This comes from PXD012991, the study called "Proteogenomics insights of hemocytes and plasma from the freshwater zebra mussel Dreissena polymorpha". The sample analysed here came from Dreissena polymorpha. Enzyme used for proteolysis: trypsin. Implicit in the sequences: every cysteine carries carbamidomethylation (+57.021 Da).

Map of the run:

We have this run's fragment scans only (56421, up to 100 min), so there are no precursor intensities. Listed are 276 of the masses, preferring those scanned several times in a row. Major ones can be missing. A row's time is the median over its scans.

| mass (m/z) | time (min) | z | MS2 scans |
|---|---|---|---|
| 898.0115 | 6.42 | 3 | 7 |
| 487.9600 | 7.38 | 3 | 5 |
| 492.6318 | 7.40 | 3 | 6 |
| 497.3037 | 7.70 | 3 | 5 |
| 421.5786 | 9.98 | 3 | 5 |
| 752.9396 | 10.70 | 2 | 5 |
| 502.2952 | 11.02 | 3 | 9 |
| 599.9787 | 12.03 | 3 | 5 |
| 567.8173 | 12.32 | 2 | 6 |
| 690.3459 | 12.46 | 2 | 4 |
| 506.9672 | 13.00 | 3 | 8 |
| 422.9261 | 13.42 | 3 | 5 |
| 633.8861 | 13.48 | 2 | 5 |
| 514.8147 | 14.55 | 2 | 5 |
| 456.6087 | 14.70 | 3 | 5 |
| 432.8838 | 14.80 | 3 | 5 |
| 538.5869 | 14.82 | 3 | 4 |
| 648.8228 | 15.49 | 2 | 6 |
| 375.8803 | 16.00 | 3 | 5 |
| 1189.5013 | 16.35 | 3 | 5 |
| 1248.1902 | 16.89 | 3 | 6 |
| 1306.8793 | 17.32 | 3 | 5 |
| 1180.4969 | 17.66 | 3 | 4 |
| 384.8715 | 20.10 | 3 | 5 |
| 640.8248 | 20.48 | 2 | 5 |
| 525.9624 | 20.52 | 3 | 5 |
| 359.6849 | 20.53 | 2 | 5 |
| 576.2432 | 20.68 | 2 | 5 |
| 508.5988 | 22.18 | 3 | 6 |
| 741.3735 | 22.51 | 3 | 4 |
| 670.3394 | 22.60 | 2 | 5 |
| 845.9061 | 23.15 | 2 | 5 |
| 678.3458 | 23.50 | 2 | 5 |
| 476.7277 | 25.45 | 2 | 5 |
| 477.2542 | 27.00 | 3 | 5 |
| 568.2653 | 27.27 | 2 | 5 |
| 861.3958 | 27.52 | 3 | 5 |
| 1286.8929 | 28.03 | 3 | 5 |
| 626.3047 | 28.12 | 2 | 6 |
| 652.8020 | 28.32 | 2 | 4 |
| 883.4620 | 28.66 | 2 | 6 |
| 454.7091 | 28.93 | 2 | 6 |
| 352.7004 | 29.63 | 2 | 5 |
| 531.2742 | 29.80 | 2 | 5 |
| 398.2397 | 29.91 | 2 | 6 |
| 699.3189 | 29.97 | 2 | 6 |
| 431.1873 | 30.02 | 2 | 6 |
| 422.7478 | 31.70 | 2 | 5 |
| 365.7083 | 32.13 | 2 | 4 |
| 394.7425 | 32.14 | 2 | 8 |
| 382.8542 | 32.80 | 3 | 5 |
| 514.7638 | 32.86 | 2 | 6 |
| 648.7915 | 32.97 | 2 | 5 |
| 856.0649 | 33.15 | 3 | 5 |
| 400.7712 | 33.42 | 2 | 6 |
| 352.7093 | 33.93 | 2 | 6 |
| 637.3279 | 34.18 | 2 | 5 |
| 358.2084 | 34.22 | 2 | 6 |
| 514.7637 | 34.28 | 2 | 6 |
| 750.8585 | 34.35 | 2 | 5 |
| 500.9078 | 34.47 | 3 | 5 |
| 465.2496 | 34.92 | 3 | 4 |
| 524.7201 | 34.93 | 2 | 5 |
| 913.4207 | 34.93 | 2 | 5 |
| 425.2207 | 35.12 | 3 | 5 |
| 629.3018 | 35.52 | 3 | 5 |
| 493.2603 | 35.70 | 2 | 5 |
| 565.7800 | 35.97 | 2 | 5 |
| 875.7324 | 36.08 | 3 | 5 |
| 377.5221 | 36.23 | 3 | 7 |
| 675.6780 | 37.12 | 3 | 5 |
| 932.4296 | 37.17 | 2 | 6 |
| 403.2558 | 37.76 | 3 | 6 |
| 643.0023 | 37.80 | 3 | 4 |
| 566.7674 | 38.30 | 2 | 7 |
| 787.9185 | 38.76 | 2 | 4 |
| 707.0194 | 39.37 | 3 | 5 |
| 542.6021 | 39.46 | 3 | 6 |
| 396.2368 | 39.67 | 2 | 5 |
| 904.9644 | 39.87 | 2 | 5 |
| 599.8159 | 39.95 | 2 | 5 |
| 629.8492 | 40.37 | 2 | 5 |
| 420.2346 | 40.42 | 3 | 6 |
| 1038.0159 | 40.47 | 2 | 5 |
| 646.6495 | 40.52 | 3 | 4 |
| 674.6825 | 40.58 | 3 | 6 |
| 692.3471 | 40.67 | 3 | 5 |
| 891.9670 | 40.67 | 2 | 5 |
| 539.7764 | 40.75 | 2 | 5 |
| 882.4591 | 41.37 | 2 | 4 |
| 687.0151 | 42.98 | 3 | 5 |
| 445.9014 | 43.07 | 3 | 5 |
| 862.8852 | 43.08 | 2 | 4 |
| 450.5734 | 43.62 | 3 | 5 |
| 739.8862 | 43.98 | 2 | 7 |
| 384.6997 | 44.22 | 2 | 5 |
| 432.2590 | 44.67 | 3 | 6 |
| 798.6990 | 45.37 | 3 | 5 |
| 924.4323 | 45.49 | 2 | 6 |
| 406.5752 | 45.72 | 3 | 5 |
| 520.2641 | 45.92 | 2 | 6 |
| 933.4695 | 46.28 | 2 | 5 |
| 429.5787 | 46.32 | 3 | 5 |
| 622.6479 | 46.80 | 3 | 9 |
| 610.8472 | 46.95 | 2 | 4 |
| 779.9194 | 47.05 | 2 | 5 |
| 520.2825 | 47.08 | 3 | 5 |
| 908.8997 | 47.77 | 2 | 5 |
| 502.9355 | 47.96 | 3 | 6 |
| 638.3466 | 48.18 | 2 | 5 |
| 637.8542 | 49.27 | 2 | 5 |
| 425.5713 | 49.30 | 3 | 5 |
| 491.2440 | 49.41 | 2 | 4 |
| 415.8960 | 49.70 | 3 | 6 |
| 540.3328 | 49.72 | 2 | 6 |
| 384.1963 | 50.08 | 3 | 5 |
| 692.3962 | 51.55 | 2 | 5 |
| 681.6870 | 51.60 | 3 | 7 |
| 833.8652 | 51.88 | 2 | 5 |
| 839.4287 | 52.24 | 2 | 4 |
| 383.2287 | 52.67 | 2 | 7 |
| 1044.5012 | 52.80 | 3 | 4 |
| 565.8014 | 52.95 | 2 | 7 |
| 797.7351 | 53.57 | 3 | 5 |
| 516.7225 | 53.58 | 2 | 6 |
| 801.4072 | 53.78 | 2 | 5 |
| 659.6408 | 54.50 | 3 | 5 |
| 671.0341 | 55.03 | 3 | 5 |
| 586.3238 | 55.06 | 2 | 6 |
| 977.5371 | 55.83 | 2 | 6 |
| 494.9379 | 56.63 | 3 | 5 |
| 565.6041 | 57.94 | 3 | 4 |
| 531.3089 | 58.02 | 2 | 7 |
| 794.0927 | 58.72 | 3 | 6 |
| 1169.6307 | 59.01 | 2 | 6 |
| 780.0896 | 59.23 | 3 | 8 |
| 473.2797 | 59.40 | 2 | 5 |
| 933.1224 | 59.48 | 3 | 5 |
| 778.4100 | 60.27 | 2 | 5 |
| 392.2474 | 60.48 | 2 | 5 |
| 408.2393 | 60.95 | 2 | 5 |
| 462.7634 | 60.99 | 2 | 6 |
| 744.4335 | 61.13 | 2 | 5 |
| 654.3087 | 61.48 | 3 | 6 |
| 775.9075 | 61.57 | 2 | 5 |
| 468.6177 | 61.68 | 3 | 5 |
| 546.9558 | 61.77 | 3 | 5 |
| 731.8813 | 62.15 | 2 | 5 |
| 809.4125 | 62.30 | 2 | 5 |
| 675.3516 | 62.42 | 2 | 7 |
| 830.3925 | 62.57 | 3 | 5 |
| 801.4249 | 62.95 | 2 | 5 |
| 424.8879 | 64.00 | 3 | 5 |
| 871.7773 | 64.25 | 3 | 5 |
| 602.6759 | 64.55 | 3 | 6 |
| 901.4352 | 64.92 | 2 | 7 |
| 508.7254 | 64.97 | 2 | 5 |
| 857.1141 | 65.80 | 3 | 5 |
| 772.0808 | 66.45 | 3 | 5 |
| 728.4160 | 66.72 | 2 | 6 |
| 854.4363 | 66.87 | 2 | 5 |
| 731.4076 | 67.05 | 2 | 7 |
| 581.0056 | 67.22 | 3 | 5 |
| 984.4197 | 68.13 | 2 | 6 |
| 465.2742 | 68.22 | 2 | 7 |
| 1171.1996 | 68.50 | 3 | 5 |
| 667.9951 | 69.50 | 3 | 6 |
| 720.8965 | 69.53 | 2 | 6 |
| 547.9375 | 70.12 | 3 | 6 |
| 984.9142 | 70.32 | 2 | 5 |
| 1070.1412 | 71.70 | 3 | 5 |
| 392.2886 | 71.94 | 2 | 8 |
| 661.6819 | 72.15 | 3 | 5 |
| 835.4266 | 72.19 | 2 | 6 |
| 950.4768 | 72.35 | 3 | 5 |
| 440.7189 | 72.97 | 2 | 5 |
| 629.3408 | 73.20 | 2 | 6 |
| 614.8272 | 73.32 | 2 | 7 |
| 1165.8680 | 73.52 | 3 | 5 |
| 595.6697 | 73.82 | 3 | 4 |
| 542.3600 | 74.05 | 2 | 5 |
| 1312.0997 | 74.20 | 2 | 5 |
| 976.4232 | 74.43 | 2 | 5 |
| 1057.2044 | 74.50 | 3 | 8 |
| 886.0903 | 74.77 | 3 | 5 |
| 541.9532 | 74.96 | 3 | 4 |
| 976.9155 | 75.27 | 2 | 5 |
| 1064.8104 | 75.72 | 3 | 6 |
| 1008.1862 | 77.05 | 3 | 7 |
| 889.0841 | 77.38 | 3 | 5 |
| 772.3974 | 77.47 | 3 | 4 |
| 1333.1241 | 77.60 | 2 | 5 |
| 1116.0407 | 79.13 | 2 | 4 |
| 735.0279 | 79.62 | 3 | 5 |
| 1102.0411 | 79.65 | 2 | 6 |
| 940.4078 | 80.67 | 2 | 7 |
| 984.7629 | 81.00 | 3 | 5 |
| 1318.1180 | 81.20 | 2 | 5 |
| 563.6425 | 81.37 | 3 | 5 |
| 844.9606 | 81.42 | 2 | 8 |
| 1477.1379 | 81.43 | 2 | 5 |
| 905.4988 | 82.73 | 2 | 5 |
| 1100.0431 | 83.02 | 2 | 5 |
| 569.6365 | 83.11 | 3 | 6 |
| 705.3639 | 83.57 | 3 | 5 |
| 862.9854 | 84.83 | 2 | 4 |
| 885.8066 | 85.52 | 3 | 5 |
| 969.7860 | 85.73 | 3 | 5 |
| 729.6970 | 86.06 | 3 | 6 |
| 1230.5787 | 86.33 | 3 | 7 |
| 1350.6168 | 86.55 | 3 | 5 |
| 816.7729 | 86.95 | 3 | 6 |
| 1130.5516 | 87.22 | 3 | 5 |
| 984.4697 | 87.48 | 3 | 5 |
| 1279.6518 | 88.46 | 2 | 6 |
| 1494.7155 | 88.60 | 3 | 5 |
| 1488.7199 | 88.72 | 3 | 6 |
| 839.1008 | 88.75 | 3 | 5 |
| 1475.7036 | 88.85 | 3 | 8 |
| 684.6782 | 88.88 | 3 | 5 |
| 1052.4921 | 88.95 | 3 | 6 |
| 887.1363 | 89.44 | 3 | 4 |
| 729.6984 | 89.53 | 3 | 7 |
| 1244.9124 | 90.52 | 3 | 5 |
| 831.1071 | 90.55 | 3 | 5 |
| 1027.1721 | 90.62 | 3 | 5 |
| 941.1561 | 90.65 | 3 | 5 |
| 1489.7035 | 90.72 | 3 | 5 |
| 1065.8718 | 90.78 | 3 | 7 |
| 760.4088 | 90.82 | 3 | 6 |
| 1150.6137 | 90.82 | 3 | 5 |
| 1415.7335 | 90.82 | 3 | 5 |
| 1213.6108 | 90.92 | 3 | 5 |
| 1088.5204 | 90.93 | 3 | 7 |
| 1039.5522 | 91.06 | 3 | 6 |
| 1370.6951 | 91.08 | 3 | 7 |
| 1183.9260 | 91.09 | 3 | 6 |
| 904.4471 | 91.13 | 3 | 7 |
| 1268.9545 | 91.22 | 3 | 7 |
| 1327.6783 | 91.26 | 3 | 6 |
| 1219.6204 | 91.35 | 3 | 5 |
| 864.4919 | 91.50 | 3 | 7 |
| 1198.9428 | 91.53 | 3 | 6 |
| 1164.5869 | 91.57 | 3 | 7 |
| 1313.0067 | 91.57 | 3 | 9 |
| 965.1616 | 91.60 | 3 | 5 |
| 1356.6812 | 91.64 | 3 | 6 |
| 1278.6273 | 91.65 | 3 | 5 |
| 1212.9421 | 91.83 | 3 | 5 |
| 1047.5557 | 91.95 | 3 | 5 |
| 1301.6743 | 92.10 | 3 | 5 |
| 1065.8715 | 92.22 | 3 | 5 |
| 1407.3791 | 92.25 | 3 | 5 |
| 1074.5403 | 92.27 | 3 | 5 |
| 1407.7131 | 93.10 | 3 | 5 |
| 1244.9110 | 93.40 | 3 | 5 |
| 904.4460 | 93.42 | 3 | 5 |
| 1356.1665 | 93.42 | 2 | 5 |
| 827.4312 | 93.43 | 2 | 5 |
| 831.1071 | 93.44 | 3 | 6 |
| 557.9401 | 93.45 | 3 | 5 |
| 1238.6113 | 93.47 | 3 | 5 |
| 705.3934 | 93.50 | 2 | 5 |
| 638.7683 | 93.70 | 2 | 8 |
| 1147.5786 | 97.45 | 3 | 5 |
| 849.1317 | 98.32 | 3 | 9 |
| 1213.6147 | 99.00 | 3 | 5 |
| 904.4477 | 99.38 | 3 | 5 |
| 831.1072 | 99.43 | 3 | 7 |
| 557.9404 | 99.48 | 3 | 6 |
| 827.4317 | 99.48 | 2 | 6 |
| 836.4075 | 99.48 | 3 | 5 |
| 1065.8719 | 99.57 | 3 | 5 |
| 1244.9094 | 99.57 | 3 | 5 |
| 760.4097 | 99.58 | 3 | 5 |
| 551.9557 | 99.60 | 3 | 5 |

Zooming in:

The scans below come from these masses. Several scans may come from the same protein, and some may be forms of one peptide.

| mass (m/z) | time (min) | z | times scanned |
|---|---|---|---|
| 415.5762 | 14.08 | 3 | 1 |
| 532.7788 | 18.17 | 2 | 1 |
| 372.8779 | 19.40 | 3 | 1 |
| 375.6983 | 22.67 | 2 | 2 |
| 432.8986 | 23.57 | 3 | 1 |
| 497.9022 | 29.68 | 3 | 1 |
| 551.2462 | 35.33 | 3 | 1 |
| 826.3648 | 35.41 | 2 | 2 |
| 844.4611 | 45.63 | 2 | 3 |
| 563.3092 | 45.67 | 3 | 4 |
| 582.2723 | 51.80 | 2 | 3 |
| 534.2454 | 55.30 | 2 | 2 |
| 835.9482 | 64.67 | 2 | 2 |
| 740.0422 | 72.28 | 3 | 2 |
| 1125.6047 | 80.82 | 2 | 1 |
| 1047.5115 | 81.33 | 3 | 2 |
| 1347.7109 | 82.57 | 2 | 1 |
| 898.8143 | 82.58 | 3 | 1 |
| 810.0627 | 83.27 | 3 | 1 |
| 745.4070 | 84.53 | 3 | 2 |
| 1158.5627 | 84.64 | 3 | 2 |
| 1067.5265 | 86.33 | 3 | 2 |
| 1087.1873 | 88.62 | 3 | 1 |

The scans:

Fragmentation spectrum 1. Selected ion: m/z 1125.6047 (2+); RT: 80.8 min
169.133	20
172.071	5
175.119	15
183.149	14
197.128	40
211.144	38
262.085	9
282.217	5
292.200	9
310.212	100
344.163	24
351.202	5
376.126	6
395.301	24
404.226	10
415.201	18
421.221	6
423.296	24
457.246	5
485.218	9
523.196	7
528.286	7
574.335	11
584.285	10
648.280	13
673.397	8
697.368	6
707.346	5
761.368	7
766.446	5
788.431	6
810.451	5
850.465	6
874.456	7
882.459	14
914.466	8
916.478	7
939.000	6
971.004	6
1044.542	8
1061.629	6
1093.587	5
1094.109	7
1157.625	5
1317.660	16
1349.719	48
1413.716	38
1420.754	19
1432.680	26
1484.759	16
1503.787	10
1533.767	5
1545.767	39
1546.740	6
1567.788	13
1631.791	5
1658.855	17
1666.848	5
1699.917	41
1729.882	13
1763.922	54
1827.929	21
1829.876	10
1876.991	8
Peak annotations:
y1 +R	175.12
y3 +YM(ox)	485.22
y4 +Y	648.28
y5 +L	761.37
y6 +L	874.46
y11	1413.72
y12 +A	1484.76
y13 +M(ox)	1631.79
y15 +PV	1827.93
y15++	914.47
y16++ +L	971.00
b2 +IP	211.14
b3 +V	310.21
b4 +L	423.30
b7 +PVM(ox)	766.45
y3-CH4SO	421.22
y4-CH4SO	584.29
y5-CH4SO	697.37
y6-CH4SO	810.45
y11-CH4SO	1349.72
y12-CH4SO	1420.75
y13-CH4SO	1567.79
y15-CH4SO	1763.92
y15-CH4SO++	882.46
y16-CH4SO	1876.99
y16-CH4SO++	939.00
b3-H2O	292.20
a2	183.15
a3	282.22
a4	395.30
int(PVM(ox))	344.16
int(PVM(ox)A)	415.20
int(LPVM(ox))	457.25
Peptide matches:
1. IPVLPVM(ox)APNSQLLLYYM(ox)R	near certain, 99%
From: Alpha-2-macroglobulin (DPMN_107739, A0A9D4K7I7)

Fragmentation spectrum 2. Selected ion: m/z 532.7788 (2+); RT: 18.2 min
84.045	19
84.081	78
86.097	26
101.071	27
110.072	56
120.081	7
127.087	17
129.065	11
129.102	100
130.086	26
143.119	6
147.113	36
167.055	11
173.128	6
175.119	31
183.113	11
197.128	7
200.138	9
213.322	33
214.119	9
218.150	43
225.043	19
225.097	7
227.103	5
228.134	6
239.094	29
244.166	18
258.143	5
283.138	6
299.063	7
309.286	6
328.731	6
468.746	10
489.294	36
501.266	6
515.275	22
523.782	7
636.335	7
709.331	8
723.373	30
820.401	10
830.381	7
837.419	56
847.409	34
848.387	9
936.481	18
Peak annotations:
y1 +K	147.11
y2 +A	218.15
y5 +FRD	636.34
y6 +S	723.37
y7 +N	837.42
y8 +V	936.48
y8++	468.75
b2 +GA	129.07
b3 +V	228.13
b8	847.41
y1-H2O	129.10
y1-NH3	130.09
y7-NH3	820.40
b8-NH3	830.38
a2	101.07
a3	200.14
precursor-H2O++	523.78
imm. K-NH3	84.08
imm. F	120.08
Peptide matches:
1. GAVNSFRDAK	near certain, 99%
From: Alpha-2-macroglobulin (DPMN_107739, A0A9D4K7I7)

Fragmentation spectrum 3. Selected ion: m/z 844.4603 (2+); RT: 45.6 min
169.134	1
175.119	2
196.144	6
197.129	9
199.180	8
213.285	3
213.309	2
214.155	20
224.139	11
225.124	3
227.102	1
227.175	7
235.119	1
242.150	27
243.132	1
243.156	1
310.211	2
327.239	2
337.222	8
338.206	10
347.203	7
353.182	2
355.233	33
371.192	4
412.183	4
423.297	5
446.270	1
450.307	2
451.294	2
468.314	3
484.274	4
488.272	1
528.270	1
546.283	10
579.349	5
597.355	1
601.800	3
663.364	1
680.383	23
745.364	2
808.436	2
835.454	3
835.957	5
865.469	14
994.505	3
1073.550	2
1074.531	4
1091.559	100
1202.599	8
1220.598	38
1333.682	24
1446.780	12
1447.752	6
Peak annotations:
y1 +R	175.12
y3 +AT	347.20
y4 +V	446.27
y6 +PH	680.38
y7 +Q	808.44
y8 +G	865.47
y9 +E	994.51
y10 +P	1091.56
y10++	546.28
y11 +E	1220.60
y12 +I	1333.68
y13 +L	1446.78
b2 +QL	242.15
b3 +L	355.23
b4 +I	468.31
b5 +E	597.36
y10-H2O	1073.55
y10-NH3	1074.53
y11-H2O	1202.60
y11-H2O++	601.80
b2-H2O	224.14
b2-NH3	225.12
b3-H2O	337.22
b3-NH3	338.21
b4-H2O	450.31
b4-NH3	451.29
b5-H2O	579.35
a2	214.16
a3	327.24
precursor-H2O++	835.45
int(LL-CO)	199.18
int(EP)	227.10
int(LL)	227.18
int(PH)	235.12
int(IE)	243.13
int(PEGQ)	412.18
precursor-H2O++ M+1	835.96
Peptide matches:
1. QLLIEPEGQPHVATR	near certain, 99%
From: Alpha-2-macroglobulin (DPMN_107739, A0A9D4K7I7)

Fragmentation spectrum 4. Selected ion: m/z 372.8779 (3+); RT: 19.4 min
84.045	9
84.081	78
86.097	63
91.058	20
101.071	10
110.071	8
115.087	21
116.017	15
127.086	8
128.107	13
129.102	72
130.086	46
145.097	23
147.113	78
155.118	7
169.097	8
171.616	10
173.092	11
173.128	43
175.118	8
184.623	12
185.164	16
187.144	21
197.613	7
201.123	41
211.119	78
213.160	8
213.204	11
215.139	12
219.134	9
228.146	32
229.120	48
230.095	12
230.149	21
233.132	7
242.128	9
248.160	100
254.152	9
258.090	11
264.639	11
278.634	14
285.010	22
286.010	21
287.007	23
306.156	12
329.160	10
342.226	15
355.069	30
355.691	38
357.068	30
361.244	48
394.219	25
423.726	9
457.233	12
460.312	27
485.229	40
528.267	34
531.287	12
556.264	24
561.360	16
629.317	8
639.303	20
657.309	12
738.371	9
Peak annotations:
y1 +K	147.11
y2 +T	248.16
y3 +I	361.24
y4 +V	460.31
y5 +T	561.36
b2 +AR	228.15
b4 +PC	485.23
b5 +A	556.26
b5++	278.63
b6 +T	657.31
b6++	329.16
y1-H2O	129.10
y1-NH3	130.09
y2-H2O	230.15
b2-NH3	211.12
b6-H2O	639.30
b7-H2O	738.37
a4	457.23
a5	528.27
a6	629.32
int(AT-CO)	145.10
int(AT)	173.09
int(TV-CO)	173.13
int(VI-CO)	185.16
int(IT-CO)	187.14
int(TV)	201.12
int(VI)	213.16
int(IT)	215.14
int(PC-CO)	230.10
int(PC)	258.09
imm. K-NH3	84.08
imm. L/I	86.10
Peptide matches:
1. ARPCATVITK	near certain, 99%
From: Alpha-2-macroglobulin (DPMN_107739, A0A9D4K7I7)

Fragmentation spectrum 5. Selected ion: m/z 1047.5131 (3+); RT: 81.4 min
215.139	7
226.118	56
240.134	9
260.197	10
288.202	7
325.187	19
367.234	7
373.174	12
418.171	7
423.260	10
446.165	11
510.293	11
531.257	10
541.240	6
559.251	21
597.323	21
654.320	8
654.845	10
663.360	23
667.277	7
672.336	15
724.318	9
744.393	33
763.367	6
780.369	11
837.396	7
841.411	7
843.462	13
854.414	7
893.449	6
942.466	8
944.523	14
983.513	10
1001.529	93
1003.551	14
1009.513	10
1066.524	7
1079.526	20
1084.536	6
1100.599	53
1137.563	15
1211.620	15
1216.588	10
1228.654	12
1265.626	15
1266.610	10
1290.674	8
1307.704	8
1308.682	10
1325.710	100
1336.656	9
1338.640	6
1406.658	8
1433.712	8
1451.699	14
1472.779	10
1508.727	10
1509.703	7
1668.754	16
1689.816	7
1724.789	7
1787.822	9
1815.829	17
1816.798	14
Peak annotations:
y2 +LK	260.20
y3 +Y	423.26
y4 +S	510.29
y5 +S	597.32
y6 +F	744.39
y7 +V	843.46
y8 +T	944.52
y9 +G	1001.53
y10 +V	1100.60
y11 +Q	1228.65
y12 +P	1325.71
y12++	663.36
y13 +F	1472.78
y15 +GC	1689.82
y19++	1066.52
b4	373.17
b5 +W	559.25
b6 +I	672.34
b9 +LSH	1009.51
b10 +Q	1137.56
b11 +Q	1265.63
b12 +A	1336.66
b13 +D	1451.70
b14 +G	1508.73
b15 +C	1668.75
b16 +F	1815.83
y9-H2O	983.51
y11-NH3	1211.62
y12-H2O	1307.70
y12-NH3	1308.68
y12-NH3++	654.85
y16-NH3	1787.82
b3-H2O	240.13
b5-H2O	541.24
b6-H2O	654.32
a5	531.26
int(PQ)	226.12
int(PQV)	325.19
int(SGDW)	446.17
Peptide matches:
1. ISGDWILSHQQADGCFPQVGTVFSSYLK	near certain, 99%
From: Alpha-2-macroglobulin (DPMN_107739, A0A9D4K7I7)

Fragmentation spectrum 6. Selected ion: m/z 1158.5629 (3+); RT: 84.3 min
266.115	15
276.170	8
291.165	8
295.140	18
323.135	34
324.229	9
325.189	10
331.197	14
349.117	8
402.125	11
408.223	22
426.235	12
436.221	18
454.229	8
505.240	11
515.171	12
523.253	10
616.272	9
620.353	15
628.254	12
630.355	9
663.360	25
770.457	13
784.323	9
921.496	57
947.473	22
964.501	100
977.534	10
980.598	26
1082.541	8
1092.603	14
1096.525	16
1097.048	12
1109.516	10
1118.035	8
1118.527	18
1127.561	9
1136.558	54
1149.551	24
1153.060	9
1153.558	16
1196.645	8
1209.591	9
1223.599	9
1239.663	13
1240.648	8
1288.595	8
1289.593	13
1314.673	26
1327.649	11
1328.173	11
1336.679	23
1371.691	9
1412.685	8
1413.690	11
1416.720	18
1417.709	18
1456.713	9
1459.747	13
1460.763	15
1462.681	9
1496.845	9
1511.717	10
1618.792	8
Peak annotations: nothing assigned
Peptide matches: unidentified

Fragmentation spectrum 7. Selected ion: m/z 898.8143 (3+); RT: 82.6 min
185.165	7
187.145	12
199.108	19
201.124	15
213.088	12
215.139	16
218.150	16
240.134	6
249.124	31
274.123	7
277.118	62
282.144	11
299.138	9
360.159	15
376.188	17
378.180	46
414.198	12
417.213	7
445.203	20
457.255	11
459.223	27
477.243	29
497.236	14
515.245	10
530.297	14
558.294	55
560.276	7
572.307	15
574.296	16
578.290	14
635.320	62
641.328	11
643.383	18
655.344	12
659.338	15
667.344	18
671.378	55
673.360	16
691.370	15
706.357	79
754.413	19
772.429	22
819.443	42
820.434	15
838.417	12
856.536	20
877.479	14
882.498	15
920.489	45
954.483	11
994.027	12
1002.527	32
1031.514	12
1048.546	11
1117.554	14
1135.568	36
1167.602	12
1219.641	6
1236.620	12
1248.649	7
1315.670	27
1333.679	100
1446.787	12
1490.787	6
Peak annotations:
y2 +AK	218.15
y3 +C	378.18
y5 +TV	578.29
y6 +G	635.32
y7 +A	706.36
y8 +I	819.44
y9 +T	920.49
y10 +Q	1048.55
y12 +TS	1236.62
y13 +P	1333.68
y13++	667.34
y19++	1002.53
b2 +FE	277.12
b3 +V	376.19
b6 +TIT	691.37
b10	1135.57
b11 +L	1248.65
y2-NH3	201.12
y10-NH3	1031.51
y13-H2O	1315.67
y19-NH3++	994.03
b4-H2O	459.22
b5-H2O	572.31
b6-H2O	673.36
b9-H2O	954.48
b10-H2O	1117.55
a2	249.12
int(TI-CO)	187.15
int(TP)	199.11
int(TI)	215.14
int(PPS)	282.14
int(PTSQ)	414.20
int(PTSQT)	515.25
int(PPSYL)	558.29
int(PPSYLL)	671.38
Peptide matches:
1. FEVTITPPSYLLPTSQTIAGTVCAK	very likely, 90%
From: Alpha-2-macroglobulin (DPMN_107739, A0A9D4K7I7)

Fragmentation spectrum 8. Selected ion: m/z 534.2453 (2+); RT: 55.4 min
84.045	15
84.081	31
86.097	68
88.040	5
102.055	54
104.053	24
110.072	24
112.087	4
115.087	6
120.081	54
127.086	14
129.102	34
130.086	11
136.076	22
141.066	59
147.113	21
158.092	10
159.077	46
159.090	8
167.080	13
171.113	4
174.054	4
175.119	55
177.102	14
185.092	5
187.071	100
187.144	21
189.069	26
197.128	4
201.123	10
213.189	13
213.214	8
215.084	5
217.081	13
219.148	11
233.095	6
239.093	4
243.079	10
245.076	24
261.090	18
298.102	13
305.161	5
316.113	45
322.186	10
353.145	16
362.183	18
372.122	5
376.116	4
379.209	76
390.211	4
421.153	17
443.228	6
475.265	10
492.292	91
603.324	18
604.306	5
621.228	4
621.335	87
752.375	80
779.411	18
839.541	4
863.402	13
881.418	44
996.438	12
Peak annotations:
y1 +R	175.12
y2 +F	322.19
y3 +G	379.21
y4 +L	492.29
y5 +E	621.34
y6 +M	752.38
y7 +E	881.42
y8 +D	996.44
b2 +AD	187.07
b3 +E	316.11
y1-NH3	158.09
y2-NH3	305.16
y3-NH3	362.18
y4-NH3	475.27
y5-H2O	603.32
y5-NH3	604.31
y7-H2O	863.40
b3-H2O	298.10
a2	159.08
int(LG)	171.11
int(DE-CO)	217.08
int(EM-CO)	233.10
int(EM-H2O)	243.08
int(DE)	245.08
int(EM)	261.09
int(DEM)	376.12
imm. E-H2O	84.05
imm. L/I	86.10
imm. D	88.04
imm. E	102.06
imm. M	104.05
imm. R-NH3	112.09
imm. F	120.08
Peptide matches:
1. ADEMELGFR	near certain, 99%
From: Alpha-2-macroglobulin (DPMN_107739, A0A9D4K7I7)

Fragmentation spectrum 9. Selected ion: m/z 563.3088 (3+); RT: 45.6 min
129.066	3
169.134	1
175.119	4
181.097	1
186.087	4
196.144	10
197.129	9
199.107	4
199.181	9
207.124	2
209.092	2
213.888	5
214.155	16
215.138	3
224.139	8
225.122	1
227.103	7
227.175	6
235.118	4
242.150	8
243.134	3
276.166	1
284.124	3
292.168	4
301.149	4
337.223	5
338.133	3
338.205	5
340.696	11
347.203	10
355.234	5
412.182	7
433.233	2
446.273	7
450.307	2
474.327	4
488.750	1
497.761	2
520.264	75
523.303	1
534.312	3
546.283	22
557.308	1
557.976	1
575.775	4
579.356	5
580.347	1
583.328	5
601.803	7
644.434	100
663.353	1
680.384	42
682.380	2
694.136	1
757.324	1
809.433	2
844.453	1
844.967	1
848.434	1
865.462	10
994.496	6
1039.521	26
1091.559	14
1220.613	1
The same neutral mass as scan 3, at another charge and at about the same time. Recurring here: that scan's y3, y4, y6, y8, y9, y10, y10++ and y11.
Peak annotations:
y1 +R	175.12
y2 +T	276.17
y3 +A	347.20
y4 +V	446.27
y5 +H	583.33
y5++	292.17
y6 +P	680.38
y6++	340.70
y8 +GQ	865.46
y8++	433.23
y9 +E	994.50
y9++	497.76
y10 +P	1091.56
y10++	546.28
y11 +E	1220.61
b2 +QL	242.15
b3 +L	355.23
y6-NH3	663.35
y8-NH3	848.43
y9-H2O++	488.75
y11-H2O++	601.80
b2-H2O	224.14
b2-NH3	225.12
b3-H2O	337.22
b3-NH3	338.21
b4-H2O	450.31
b5-H2O	579.36
a2	214.16
precursor-H2O+++	557.31
int(GQ)	186.09
int(EP-CO)	199.11
int(LL-CO)	199.18
int(PH-CO)	207.12
int(EP-H2O)	209.09
int(IE-CO)	215.14
int(EP)	227.10
int(LL)	227.18
int(PH)	235.12
int(IE)	243.13
int(PEG)	284.12
int(PEGQ)	412.18
Peptide matches:
1. QLLIEPEGQPHVATR	near certain, 99%
From: Alpha-2-macroglobulin (DPMN_107739, A0A9D4K7I7)

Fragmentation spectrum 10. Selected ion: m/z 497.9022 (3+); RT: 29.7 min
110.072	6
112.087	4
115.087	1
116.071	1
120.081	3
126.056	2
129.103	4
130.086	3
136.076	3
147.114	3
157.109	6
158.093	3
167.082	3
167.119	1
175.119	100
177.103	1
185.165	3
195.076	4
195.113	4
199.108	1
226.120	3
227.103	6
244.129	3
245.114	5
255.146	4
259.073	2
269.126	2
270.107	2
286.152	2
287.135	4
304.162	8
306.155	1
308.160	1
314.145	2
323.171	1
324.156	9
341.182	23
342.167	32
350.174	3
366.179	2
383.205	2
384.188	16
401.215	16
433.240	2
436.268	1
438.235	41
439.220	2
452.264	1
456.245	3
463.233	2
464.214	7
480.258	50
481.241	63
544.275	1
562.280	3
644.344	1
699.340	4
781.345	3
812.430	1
Peak annotations:
y1 +K	147.11
y5	433.24
y6 +E	562.28
y7 +H	699.34
y7++	350.17
y8 +L	812.43
y11++ +GFA	544.28
y1-H2O	129.10
y1-NH3	130.09
b2-NH3	259.07
imm. H	110.07
imm. F	120.08
Peptide matches:
1. QM(ox)EGFALHEGTGAK	very likely, 90%
From: Alpha-2-macroglobulin (DPMN_107739, A0A9D4K7I7)

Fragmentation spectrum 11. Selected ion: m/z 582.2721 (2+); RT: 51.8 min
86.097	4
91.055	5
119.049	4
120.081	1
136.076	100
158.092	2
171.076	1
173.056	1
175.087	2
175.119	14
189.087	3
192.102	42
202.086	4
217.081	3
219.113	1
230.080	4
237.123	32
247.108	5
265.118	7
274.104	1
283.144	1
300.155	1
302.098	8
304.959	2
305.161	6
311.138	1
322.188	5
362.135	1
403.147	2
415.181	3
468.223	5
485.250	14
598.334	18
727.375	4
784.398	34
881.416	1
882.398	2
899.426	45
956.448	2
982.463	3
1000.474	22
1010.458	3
Peak annotations:
y1 +R	175.12
y2 +F	322.19
y3 +Y	485.25
y4 +I	598.33
y5 +E	727.38
y6 +G	784.40
y7 +D	899.43
y8 +T	1000.47
b2 +YT	265.12
y1-NH3	158.09
y2-NH3	305.16
y3-NH3	468.22
y7-H2O	881.42
y7-NH3	882.40
y8-H2O	982.46
b2-H2O	247.11
b3-H2O	362.14
a2	237.12
int(DG)	173.06
int(TD-CO)	189.09
int(TD)	217.08
int(TDG)	274.10
int(YF-CO)	283.14
int(GEI)	300.16
int(DGE)	302.10
int(YF)	311.14
int(TDGE)	403.15
int(DGEI)	415.18
imm. L/I	86.10
imm. F	120.08
imm. Y	136.08
Peptide matches:
1. YTDGEIYFR	near certain, 99%
From: Alpha-2-macroglobulin (DPMN_107739, A0A9D4K7I7)

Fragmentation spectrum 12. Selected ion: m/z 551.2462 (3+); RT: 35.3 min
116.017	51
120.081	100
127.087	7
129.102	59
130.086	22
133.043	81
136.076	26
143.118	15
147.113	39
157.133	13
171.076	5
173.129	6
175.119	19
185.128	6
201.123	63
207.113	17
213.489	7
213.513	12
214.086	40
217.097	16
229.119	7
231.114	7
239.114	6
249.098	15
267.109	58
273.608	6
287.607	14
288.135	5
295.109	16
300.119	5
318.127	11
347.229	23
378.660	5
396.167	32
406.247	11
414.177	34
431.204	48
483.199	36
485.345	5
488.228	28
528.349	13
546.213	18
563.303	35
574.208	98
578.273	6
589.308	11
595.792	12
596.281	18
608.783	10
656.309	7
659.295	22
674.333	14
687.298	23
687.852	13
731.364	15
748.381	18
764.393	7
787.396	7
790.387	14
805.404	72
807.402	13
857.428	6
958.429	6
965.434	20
Peak annotations:
y1 +K	147.11
y3 +TV	347.23
y5 +SE	563.30
y7 +GQ	748.38
y8 +G	805.40
y9 +C	965.43
b2 +HE	267.11
b3 +F	414.18
b4 +C	574.21
b4++	287.61
b5 +L	687.30
y1-H2O	129.10
y1-NH3	130.09
y6-NH3	674.33
y8-H2O	787.40
b2-H2O	249.10
b3-H2O	396.17
a2	239.11
a4	546.21
a5	659.30
int(TV-CO)	173.13
int(TV)	201.12
int(SET-H2O)	300.12
int(SET)	318.13
imm. F	120.08
imm. C(cam)	133.04
Peptide matches:
1. HEFCLCGGQSETVK	near certain, 99%
From: Alpha-2-macroglobulin (DPMN_107739, A0A9D4K7I7)

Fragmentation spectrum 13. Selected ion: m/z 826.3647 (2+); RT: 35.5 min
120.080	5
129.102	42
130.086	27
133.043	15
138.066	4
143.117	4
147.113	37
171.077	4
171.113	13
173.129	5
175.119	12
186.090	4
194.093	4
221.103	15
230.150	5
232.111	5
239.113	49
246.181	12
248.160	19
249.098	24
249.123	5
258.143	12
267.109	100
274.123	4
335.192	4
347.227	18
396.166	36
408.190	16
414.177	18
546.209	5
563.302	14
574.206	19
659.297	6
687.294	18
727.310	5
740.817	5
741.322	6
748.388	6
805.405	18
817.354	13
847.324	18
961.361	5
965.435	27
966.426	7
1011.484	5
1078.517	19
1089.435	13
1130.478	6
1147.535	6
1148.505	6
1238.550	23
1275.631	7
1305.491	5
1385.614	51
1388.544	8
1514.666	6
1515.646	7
Same neutral mass as scan 12, at another charge and at about the same time. The peaks in common include that scan's b4, b5, y1, y3, y5, y7, y8 and y9.
Peak annotations:
y1 +K	147.11
y2 +V	246.18
y3 +T	347.23
y5 +SE	563.30
y7 +GQ	748.39
y8 +G	805.41
y9 +C	965.44
y10 +L	1078.52
y11 +C	1238.55
y12 +F	1385.61
y13 +E	1514.67
b2 +HE	267.11
b3 +F	414.18
b4 +C	574.21
b5 +L	687.29
b6 +C	847.32
b8 +GG	961.36
b9 +Q	1089.44
b11 +SE	1305.49
y1-H2O	129.10
y1-NH3	130.09
b2-H2O	249.10
b3-H2O	396.17
b12-H2O	1388.54
a2	239.11
a4	546.21
a5	659.30
precursor-H2O++	817.35
int(CL)	274.12
imm. F	120.08
imm. C(cam)	133.04
Peptide matches:
1. HEFCLCGGQSETVK	near certain, 99%
From: Alpha-2-macroglobulin (DPMN_107739, A0A9D4K7I7)

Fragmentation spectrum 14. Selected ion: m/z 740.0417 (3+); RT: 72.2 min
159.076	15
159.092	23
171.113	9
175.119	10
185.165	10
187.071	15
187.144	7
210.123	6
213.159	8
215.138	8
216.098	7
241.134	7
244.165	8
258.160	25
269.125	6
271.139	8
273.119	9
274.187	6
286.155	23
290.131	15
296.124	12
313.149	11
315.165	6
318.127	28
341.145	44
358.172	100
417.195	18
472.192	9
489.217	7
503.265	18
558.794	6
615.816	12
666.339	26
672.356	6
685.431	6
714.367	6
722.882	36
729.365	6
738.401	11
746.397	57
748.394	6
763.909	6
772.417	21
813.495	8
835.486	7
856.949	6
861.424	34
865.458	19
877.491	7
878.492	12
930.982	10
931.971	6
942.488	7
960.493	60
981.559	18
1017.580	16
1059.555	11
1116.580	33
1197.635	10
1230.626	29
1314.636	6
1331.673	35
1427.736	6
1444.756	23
Peak annotations:
y4	503.27
y6 +SR	746.40
y7 +D	861.42
y8 +V	960.49
y9 +V	1059.56
y10 +G	1116.58
y10++	558.79
y11 +N	1230.63
y11++	615.82
y12 +T	1331.67
y12++	666.34
y13 +L	1444.76
y13++	722.88
y14++ +V	772.42
y15++ +W	865.46
y16++ +M	930.98
b2 +DA	187.07
b3 +K(carb)	358.17
b4 +M	489.22
y6-NH3	729.37
y8-H2O	942.49
y12-NH3	1314.64
y13-NH3	1427.74
y13-NH3++	714.37
y14-NH3++	763.91
y15-NH3++	856.95
b3-NH3	341.15
a2	159.08
int(VL-CO)	185.17
int(LT-CO)	187.14
int(VL)	213.16
int(LT)	215.14
int(TN)	216.10
int(WV-CO)	258.16
int(NGV)	271.14
int(TNG)	273.12
int(WV)	286.16
int(MW-CO)	290.13
int(MW)	318.13
int(MWV)	417.20
imm. W	159.09
Peptide matches:
1. DAK(carb)MWVLTNGVVDSRPCVK	very likely, 90%
From: Alpha-2-macroglobulin (DPMN_107739, A0A9D4K7I7)

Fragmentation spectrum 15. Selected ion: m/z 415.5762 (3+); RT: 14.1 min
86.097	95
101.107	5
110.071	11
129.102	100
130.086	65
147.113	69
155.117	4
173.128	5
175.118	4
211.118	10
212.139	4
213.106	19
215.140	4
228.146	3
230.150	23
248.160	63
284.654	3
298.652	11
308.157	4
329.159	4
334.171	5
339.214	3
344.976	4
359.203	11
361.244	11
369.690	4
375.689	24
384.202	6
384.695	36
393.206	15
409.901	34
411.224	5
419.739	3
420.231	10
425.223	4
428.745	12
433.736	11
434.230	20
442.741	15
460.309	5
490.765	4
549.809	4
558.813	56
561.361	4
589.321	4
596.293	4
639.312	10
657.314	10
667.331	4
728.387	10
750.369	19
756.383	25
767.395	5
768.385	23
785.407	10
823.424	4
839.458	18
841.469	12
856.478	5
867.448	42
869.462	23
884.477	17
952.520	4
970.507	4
Compared with scan 4, the neutral mass is about 128.09 Da heavier. Shared peaks include scan 4's y1, y2, y3, y4 and y5. Shifted by that mass, divided by the ion's charge: scan 4's b6 to 785.41 (b7 here), b6++ to 393.21 (b7++ here).
Peak annotations:
y1 +K	147.11
y2 +T	248.16
y3 +I	361.24
y4 +V	460.31
y5 +T	561.36
y10++	558.81
b7	785.41
b7++	393.21
b8 +V	884.48
b8++	442.74
b10++ +IT	549.81
y1-H2O	129.10
y1-NH3	130.09
y2-H2O	230.15
b3-NH3	339.21
b5-NH3	596.29
b5-NH3++	298.65
b6-NH3	667.33
b6-NH3++	334.17
b7-H2O	767.40
b7-NH3	768.39
b7-H2O++	384.20
b7-NH3++	384.70
b8-NH3	867.45
b8-H2O++	433.74
b8-NH3++	434.23
b9-NH3++	490.77
a1	101.11
a8	856.48
precursor-NH3+++	409.90
int(IT)	215.14
int(AR)	228.15
imm. L/I	86.10
Peptide matches:
1. KARPCATVITK	near certain, 99%
From: Alpha-2-macroglobulin (DPMN_107739, A0A9D4K7I7)

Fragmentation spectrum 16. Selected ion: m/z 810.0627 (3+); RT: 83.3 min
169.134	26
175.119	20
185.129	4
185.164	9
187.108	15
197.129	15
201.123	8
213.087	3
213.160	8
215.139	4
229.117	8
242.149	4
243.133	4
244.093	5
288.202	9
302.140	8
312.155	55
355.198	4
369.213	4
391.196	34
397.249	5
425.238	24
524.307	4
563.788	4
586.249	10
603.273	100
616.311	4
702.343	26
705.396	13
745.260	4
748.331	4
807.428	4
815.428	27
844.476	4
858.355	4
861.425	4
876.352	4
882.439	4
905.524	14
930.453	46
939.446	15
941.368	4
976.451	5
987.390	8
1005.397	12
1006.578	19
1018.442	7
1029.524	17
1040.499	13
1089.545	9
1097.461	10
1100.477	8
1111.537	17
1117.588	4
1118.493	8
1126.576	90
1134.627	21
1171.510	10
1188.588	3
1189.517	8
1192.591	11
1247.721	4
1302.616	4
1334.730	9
Peak annotations:
y1 +R	175.12
y3 +SE	391.20
y5 +PD	603.27
y5++	302.14
y6 +V	702.34
y7 +L	815.43
y8 +D	930.45
y9 +V	1029.52
y10 +P	1126.58
y10++	563.79
b3 +GGE	244.09
b9	876.35
b10 +E	1005.40
b11 +L	1118.49
b12 +A	1189.52
b13 +L	1302.62
y5-NH3	586.25
b8-H2O	745.26
b9-H2O	858.36
b10-H2O	987.39
b11-H2O	1100.48
b12-H2O	1171.51
int(PV-CO)	169.13
int(LA)	185.13
int(LV-CO)	185.16
int(PV)	197.13
int(DL-CO)	201.12
int(PD)	213.09
int(LV)	213.16
int(TI)	215.14
int(DL)	229.12
int(IE)	243.13
int(PVD)	312.16
int(LPVD)	425.24
int(PVDLV)	524.31
Peptide matches:
1. GGESDSETIELALPVDLVPDSER	near certain, 99%
From: Alpha-2-macroglobulin (DPMN_107739, A0A9D4K7I7)

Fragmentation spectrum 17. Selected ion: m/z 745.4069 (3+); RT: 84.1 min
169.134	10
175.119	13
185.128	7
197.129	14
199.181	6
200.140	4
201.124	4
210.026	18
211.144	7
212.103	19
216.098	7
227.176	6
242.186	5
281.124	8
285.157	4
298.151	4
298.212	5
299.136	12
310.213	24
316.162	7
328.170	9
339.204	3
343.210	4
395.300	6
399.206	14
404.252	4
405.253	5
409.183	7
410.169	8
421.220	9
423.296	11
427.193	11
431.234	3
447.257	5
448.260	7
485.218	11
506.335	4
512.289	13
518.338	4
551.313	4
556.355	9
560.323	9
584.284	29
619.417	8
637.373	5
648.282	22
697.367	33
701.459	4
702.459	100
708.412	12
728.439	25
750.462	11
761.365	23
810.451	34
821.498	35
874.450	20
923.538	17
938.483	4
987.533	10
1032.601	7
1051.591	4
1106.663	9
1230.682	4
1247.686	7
Compared with scan 1, this peptide measures about 16.00 Da lighter. Shared peaks include scan 1's b2, b3, b4, y1, y3, y4, y5 and y6. Moved by the same mass: scan 1's b7 to 750.46.
Peak annotations:
y1 +R	175.12
y3 +YM(ox)	485.22
y4 +Y	648.28
y5 +L	761.37
y6 +L	874.45
y7 +L	987.53
b2 +IP	211.14
b3 +V	310.21
b4 +L	423.30
b6 +PV	619.42
b7 +M	750.46
b8 +A	821.50
b10 +PN	1032.60
b12 +SQ	1247.69
y3-CH4SO	421.22
y4-CH4SO	584.28
y5-CH4SO	697.37
y6-CH4SO	810.45
y7-CH4SO	923.54
y8-CH4SO	1051.59
a4	395.30
int(PNS-H2O)	281.12
int(PNS)	299.14
int(PVM)	328.17
int(PVMA)	399.21
int(PNSQ)	427.19
int(PVLPV)	506.34
int(PVLPVM)	637.37
Peptide matches:
1. IPVLPVMAPNSQLLLYYM(ox)R	near certain, 99%
From: Alpha-2-macroglobulin (DPMN_107739, A0A9D4K7I7)

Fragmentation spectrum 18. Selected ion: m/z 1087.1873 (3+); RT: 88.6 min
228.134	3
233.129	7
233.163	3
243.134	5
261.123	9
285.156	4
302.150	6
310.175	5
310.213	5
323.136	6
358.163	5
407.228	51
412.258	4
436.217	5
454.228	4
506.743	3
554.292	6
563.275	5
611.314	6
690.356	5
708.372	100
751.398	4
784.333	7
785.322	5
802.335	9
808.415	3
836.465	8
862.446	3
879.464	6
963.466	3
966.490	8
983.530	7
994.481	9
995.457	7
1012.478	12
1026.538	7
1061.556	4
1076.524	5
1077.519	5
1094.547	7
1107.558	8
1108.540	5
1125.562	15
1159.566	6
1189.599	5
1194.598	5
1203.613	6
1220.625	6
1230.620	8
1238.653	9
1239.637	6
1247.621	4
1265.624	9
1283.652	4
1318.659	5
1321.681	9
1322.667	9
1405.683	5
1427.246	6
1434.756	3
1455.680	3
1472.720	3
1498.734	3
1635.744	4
Peak annotations: nothing assigned
Peptide matches: unidentified

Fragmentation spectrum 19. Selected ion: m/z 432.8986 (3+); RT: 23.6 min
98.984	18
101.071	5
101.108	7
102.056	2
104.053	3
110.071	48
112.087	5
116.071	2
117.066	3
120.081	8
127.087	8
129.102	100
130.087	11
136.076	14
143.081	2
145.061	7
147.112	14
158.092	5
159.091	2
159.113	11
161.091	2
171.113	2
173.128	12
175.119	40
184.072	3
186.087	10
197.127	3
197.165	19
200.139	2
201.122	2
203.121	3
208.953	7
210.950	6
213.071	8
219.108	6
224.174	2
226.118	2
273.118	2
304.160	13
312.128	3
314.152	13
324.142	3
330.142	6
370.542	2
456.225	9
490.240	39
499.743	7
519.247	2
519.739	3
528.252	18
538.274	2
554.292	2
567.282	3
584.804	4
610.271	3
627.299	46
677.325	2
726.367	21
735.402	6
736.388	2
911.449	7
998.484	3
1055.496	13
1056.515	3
Peak annotations:
y1 +R	175.12
y2 +E	304.16
y3 +W	490.24
y4 +H	627.30
y4++	314.15
y5 +V	726.37
y7 +GQ	911.45
y7++	456.23
y8 +S	998.48
y8++	499.74
y9 +G	1055.50
y9++	528.25
y10++ +I	584.80
y1-NH3	158.09
y4-NH3	610.27
y9-H2O++	519.25
y9-NH3++	519.74
b2-H2O	224.17
b6-NH3	554.29
a1	101.11
int(GS-CO)	117.07
int(GS)	145.06
int(IG)	171.11
int(GQ)	186.09
int(SGQ)	273.12
int(GSGQ)	330.14
imm. Q	101.07
imm. E	102.06
imm. H	110.07
imm. R-NH3	112.09
imm. W	159.09
Peptide matches:
1. KIGSGQVHWER	near certain, 99%
From: Alpha-2-macroglobulin (DPMN_107739, A0A9D4K7I7)

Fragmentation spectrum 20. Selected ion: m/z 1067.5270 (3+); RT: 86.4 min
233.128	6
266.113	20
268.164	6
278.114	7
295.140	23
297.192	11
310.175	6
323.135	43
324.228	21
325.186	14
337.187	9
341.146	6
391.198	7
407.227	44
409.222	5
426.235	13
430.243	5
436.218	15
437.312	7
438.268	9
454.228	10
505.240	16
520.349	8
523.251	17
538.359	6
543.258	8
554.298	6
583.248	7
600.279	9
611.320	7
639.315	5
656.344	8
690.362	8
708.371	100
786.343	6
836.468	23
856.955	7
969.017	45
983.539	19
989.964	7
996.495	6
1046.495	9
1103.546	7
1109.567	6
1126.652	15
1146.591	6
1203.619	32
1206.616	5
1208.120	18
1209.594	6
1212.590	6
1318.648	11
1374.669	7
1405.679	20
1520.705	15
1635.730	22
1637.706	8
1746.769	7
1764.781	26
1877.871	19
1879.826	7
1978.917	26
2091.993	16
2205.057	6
Peak annotations:
y2 +YK	310.18
y3 +P	407.23
y4 +F	554.30
y5 +G	611.32
y6 +P	708.37
y7 +K	836.47
y8 +F	983.54
y9 +Y	1146.59
y10 +G	1203.62
y11 +D	1318.65
y12 +S	1405.68
y13 +D	1520.71
y14 +D	1635.73
y15 +E	1764.78
y16 +L	1877.87
y17 +T	1978.92
y17++	989.96
y18 +L	2091.99
y18++	1046.50
y19 +L	2205.06
y21++ +PL	1208.12
b4	341.15
b5 +L	454.23
b8 +SMN	786.34
b10 +PL	996.50
b11 +L	1109.57
y15-H2O	1746.77
b3-H2O	266.11
b4-H2O	323.14
b5-H2O	436.22
b6-H2O	523.25
a5	426.24
int(PGL)	268.16
int(PLL)	324.23
int(NPL)	325.19
int(FKPG)	430.24
int(PLLL)	437.31
int(NPLL)	438.27
int(PLLLT)	538.36
int(PGLSMN)	600.28
Peptide matches:
1. EGPGLSMNPLLLTLEDDSDGYFKPGFPYK	near certain, 99%
From: Alpha-2-macroglobulin (DPMN_107739, A0A9D4K7I7)

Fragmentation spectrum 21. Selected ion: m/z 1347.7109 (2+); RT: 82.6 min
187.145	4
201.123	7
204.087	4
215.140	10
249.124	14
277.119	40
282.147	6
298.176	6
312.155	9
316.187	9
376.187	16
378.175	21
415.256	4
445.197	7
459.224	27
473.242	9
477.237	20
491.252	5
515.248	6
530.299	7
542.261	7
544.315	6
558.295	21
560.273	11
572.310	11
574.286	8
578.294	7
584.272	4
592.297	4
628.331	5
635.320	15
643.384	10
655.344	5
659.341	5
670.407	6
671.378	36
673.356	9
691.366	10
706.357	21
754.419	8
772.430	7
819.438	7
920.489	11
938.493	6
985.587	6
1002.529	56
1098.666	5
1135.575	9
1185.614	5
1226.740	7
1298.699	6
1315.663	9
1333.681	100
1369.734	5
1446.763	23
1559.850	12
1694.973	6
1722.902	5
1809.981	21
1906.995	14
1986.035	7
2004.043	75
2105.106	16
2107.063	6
Same neutral mass as scan 7, at another charge and at about the same time. The peaks in common include scan 7's b10, y5, y6, y7, y8, y9, y13 and y19++.
Peak annotations:
y5	578.29
y6 +G	635.32
y7 +A	706.36
y8 +I	819.44
y9 +T	920.49
y13	1333.68
y14 +L	1446.76
y16 +YL	1722.90
y18 +PS	1907.00
y19 +P	2004.04
y19++	1002.53
y20 +T	2105.11
b2 +FE	277.12
b3 +V	376.19
b4 +T	477.24
b6 +IT	691.37
b10	1135.58
b14	1559.85
y2-NH3	201.12
y13-H2O	1315.66
y19-H2O	1986.04
b4-H2O	459.22
b5-H2O	572.31
b6-H2O	673.36
a2	249.12
int(TI-CO)	187.15
int(TI)	215.14
int(PPS)	282.15
int(TIT-H2O)	298.18
int(TIT)	316.19
int(VTIT)	415.26
int(PTSQT)	515.25
int(PPSYL)	558.30
int(PTSQTI)	628.33
int(PPSYLL)	671.38
Peptide matches:
1. FEVTITPPSYLLPTSQTIAGTVCAK	near certain, 99%
From: Alpha-2-macroglobulin (DPMN_107739, A0A9D4K7I7)

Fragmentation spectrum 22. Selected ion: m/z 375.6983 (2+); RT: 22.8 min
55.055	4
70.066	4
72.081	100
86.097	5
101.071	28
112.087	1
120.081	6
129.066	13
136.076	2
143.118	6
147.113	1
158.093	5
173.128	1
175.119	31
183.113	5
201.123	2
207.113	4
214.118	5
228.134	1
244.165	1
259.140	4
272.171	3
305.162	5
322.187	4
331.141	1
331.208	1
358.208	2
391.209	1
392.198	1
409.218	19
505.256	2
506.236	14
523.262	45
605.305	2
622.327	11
Compared with scan 2, this peptide measures about 314.16 Da lighter. The peaks in common include that scan's b2 and b3. Shifted by that mass: that scan's y6 to 409.22 (y3 here), y7 to 523.26 (y4 here), y8 to 622.33 (y5 here).
Peak annotations:
y1 +R	175.12
y2 +F	322.19
y3 +S	409.22
y4 +N	523.26
y5 +V	622.33
b2 +GA	129.07
b3 +V	228.13
y1-NH3	158.09
y2-NH3	305.16
y3-H2O	391.21
y4-H2O	505.26
y4-NH3	506.24
y5-NH3	605.31
a2	101.07
int(VN)	214.12
imm. V	72.08
imm. R-NH3	112.09
imm. F	120.08
Peptide matches:
1. GAVNSFR	near certain, 99%
From: Alpha-2-macroglobulin (DPMN_107739, A0A9D4K7I7)

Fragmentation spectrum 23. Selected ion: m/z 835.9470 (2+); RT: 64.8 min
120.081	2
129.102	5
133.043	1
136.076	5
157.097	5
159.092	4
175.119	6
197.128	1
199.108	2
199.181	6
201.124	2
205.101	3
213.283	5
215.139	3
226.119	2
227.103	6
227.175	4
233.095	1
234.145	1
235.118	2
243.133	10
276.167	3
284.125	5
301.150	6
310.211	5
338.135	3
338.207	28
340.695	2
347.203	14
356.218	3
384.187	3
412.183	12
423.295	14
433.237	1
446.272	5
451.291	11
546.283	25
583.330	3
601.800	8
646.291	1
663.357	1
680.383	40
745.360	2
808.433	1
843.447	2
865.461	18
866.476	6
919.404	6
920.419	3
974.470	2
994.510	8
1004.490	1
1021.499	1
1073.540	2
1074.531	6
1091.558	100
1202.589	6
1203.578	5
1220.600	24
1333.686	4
Compared with scan 9, the neutral mass is about 17.03 Da lighter. Shared peaks include that scan's y5, y6, y8, y8++, y9, y10, y10++ and y11. Shifted by that mass: that scan's b3 to 338.21.
Peak annotations:
y1 +R	175.12
y2 +T	276.17
y3 +A	347.20
y4 +V	446.27
y5 +H	583.33
y6 +P	680.38
y8 +GQ	865.46
y8++	433.24
y9 +E	994.51
y10 +P	1091.56
y10++	546.28
y11 +E	1220.60
y12 +I	1333.69
b3 +(pyro)-QLL	338.21
b4 +I	451.29
y6-NH3	663.36
y10-H2O	1073.54
y10-NH3	1074.53
y11-H2O	1202.59
y11-NH3	1203.58
y11-H2O++	601.80
a2	197.13
a3	310.21
a4	423.30
int(EP-CO)	199.11
int(LL-CO)	199.18
int(IE-CO)	215.14
int(QP)	226.12
int(EP)	227.10
int(LL)	227.18
int(PH)	235.12
int(IE)	243.13
int(PEG)	284.13
int(LIE)	356.22
int(PEGQ)	412.18
int(PEGQPH)	646.29
Peptide matches:
1. (pyro)-QLLIEPEGQPHVATR	near certain, 99%
From: Alpha-2-macroglobulin (DPMN_107739, A0A9D4K7I7)

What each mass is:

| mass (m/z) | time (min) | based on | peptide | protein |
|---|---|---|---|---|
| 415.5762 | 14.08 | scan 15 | KARPCATVITK | Alpha-2-macroglobulin (A0A9D4K7I7) |
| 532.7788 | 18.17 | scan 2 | GAVNSFRDAK | Alpha-2-macroglobulin (A0A9D4K7I7) |
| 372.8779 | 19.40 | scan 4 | ARPCATVITK | Alpha-2-macroglobulin (A0A9D4K7I7) |
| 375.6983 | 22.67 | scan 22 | GAVNSFR | Alpha-2-macroglobulin (A0A9D4K7I7) |
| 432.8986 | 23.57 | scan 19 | KIGSGQVHWER | Alpha-2-macroglobulin (A0A9D4K7I7) |
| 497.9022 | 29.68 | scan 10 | QM(ox)EGFALHEGTGAK | Alpha-2-macroglobulin (A0A9D4K7I7) |
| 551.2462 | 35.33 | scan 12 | HEFCLCGGQSETVK | Alpha-2-macroglobulin (A0A9D4K7I7) |
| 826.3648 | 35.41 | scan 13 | HEFCLCGGQSETVK | Alpha-2-macroglobulin (A0A9D4K7I7) |
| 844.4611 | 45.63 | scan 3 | QLLIEPEGQPHVATR | Alpha-2-macroglobulin (A0A9D4K7I7) |
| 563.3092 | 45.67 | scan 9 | QLLIEPEGQPHVATR | Alpha-2-macroglobulin (A0A9D4K7I7) |
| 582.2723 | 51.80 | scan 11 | YTDGEIYFR | Alpha-2-macroglobulin (A0A9D4K7I7) |
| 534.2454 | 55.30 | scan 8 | ADEMELGFR | Alpha-2-macroglobulin (A0A9D4K7I7) |
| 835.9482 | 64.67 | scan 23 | (pyro)-QLLIEPEGQPHVATR | Alpha-2-macroglobulin (A0A9D4K7I7) |
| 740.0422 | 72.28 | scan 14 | DAK(carb)MWVLTNGVVDSRPCVK | Alpha-2-macroglobulin (A0A9D4K7I7) |
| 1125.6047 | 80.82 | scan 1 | IPVLPVM(ox)APNSQLLLYYM(ox)R | Alpha-2-macroglobulin (A0A9D4K7I7) |
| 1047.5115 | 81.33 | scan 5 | ISGDWILSHQQADGCFPQVGTVFSSYLK | Alpha-2-macroglobulin (A0A9D4K7I7) |
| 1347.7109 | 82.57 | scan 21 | FEVTITPPSYLLPTSQTIAGTVCAK | Alpha-2-macroglobulin (A0A9D4K7I7) |
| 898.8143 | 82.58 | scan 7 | FEVTITPPSYLLPTSQTIAGTVCAK | Alpha-2-macroglobulin (A0A9D4K7I7) |
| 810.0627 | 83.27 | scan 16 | GGESDSETIELALPVDLVPDSER | Alpha-2-macroglobulin (A0A9D4K7I7) |
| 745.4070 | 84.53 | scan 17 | IPVLPVMAPNSQLLLYYM(ox)R | Alpha-2-macroglobulin (A0A9D4K7I7) |
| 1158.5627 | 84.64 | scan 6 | unlabelled | - |
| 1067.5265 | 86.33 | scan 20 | EGPGLSMNPLLLTLEDDSDGYFKPGFPYK | Alpha-2-macroglobulin (A0A9D4K7I7) |
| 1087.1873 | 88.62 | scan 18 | unlabelled | - |

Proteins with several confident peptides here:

- Scans 1, 2, 3, 4, 5, 7, 8, 9, 10, 11, 12, 13, 14, 15, 16, 17, 19, 20, 21, 22 and 23: 16 peptides of Alpha-2-macroglobulin (DPMN_107739, A0A9D4K7I7). These scans cover residues 247-271, 306-316, 327-335, 363-391, 465-473, 662-680, 801-826, 974-1001, 1046-1060, 1068-1090, 1211-1238 and 1319-1329 of its 1786 residues.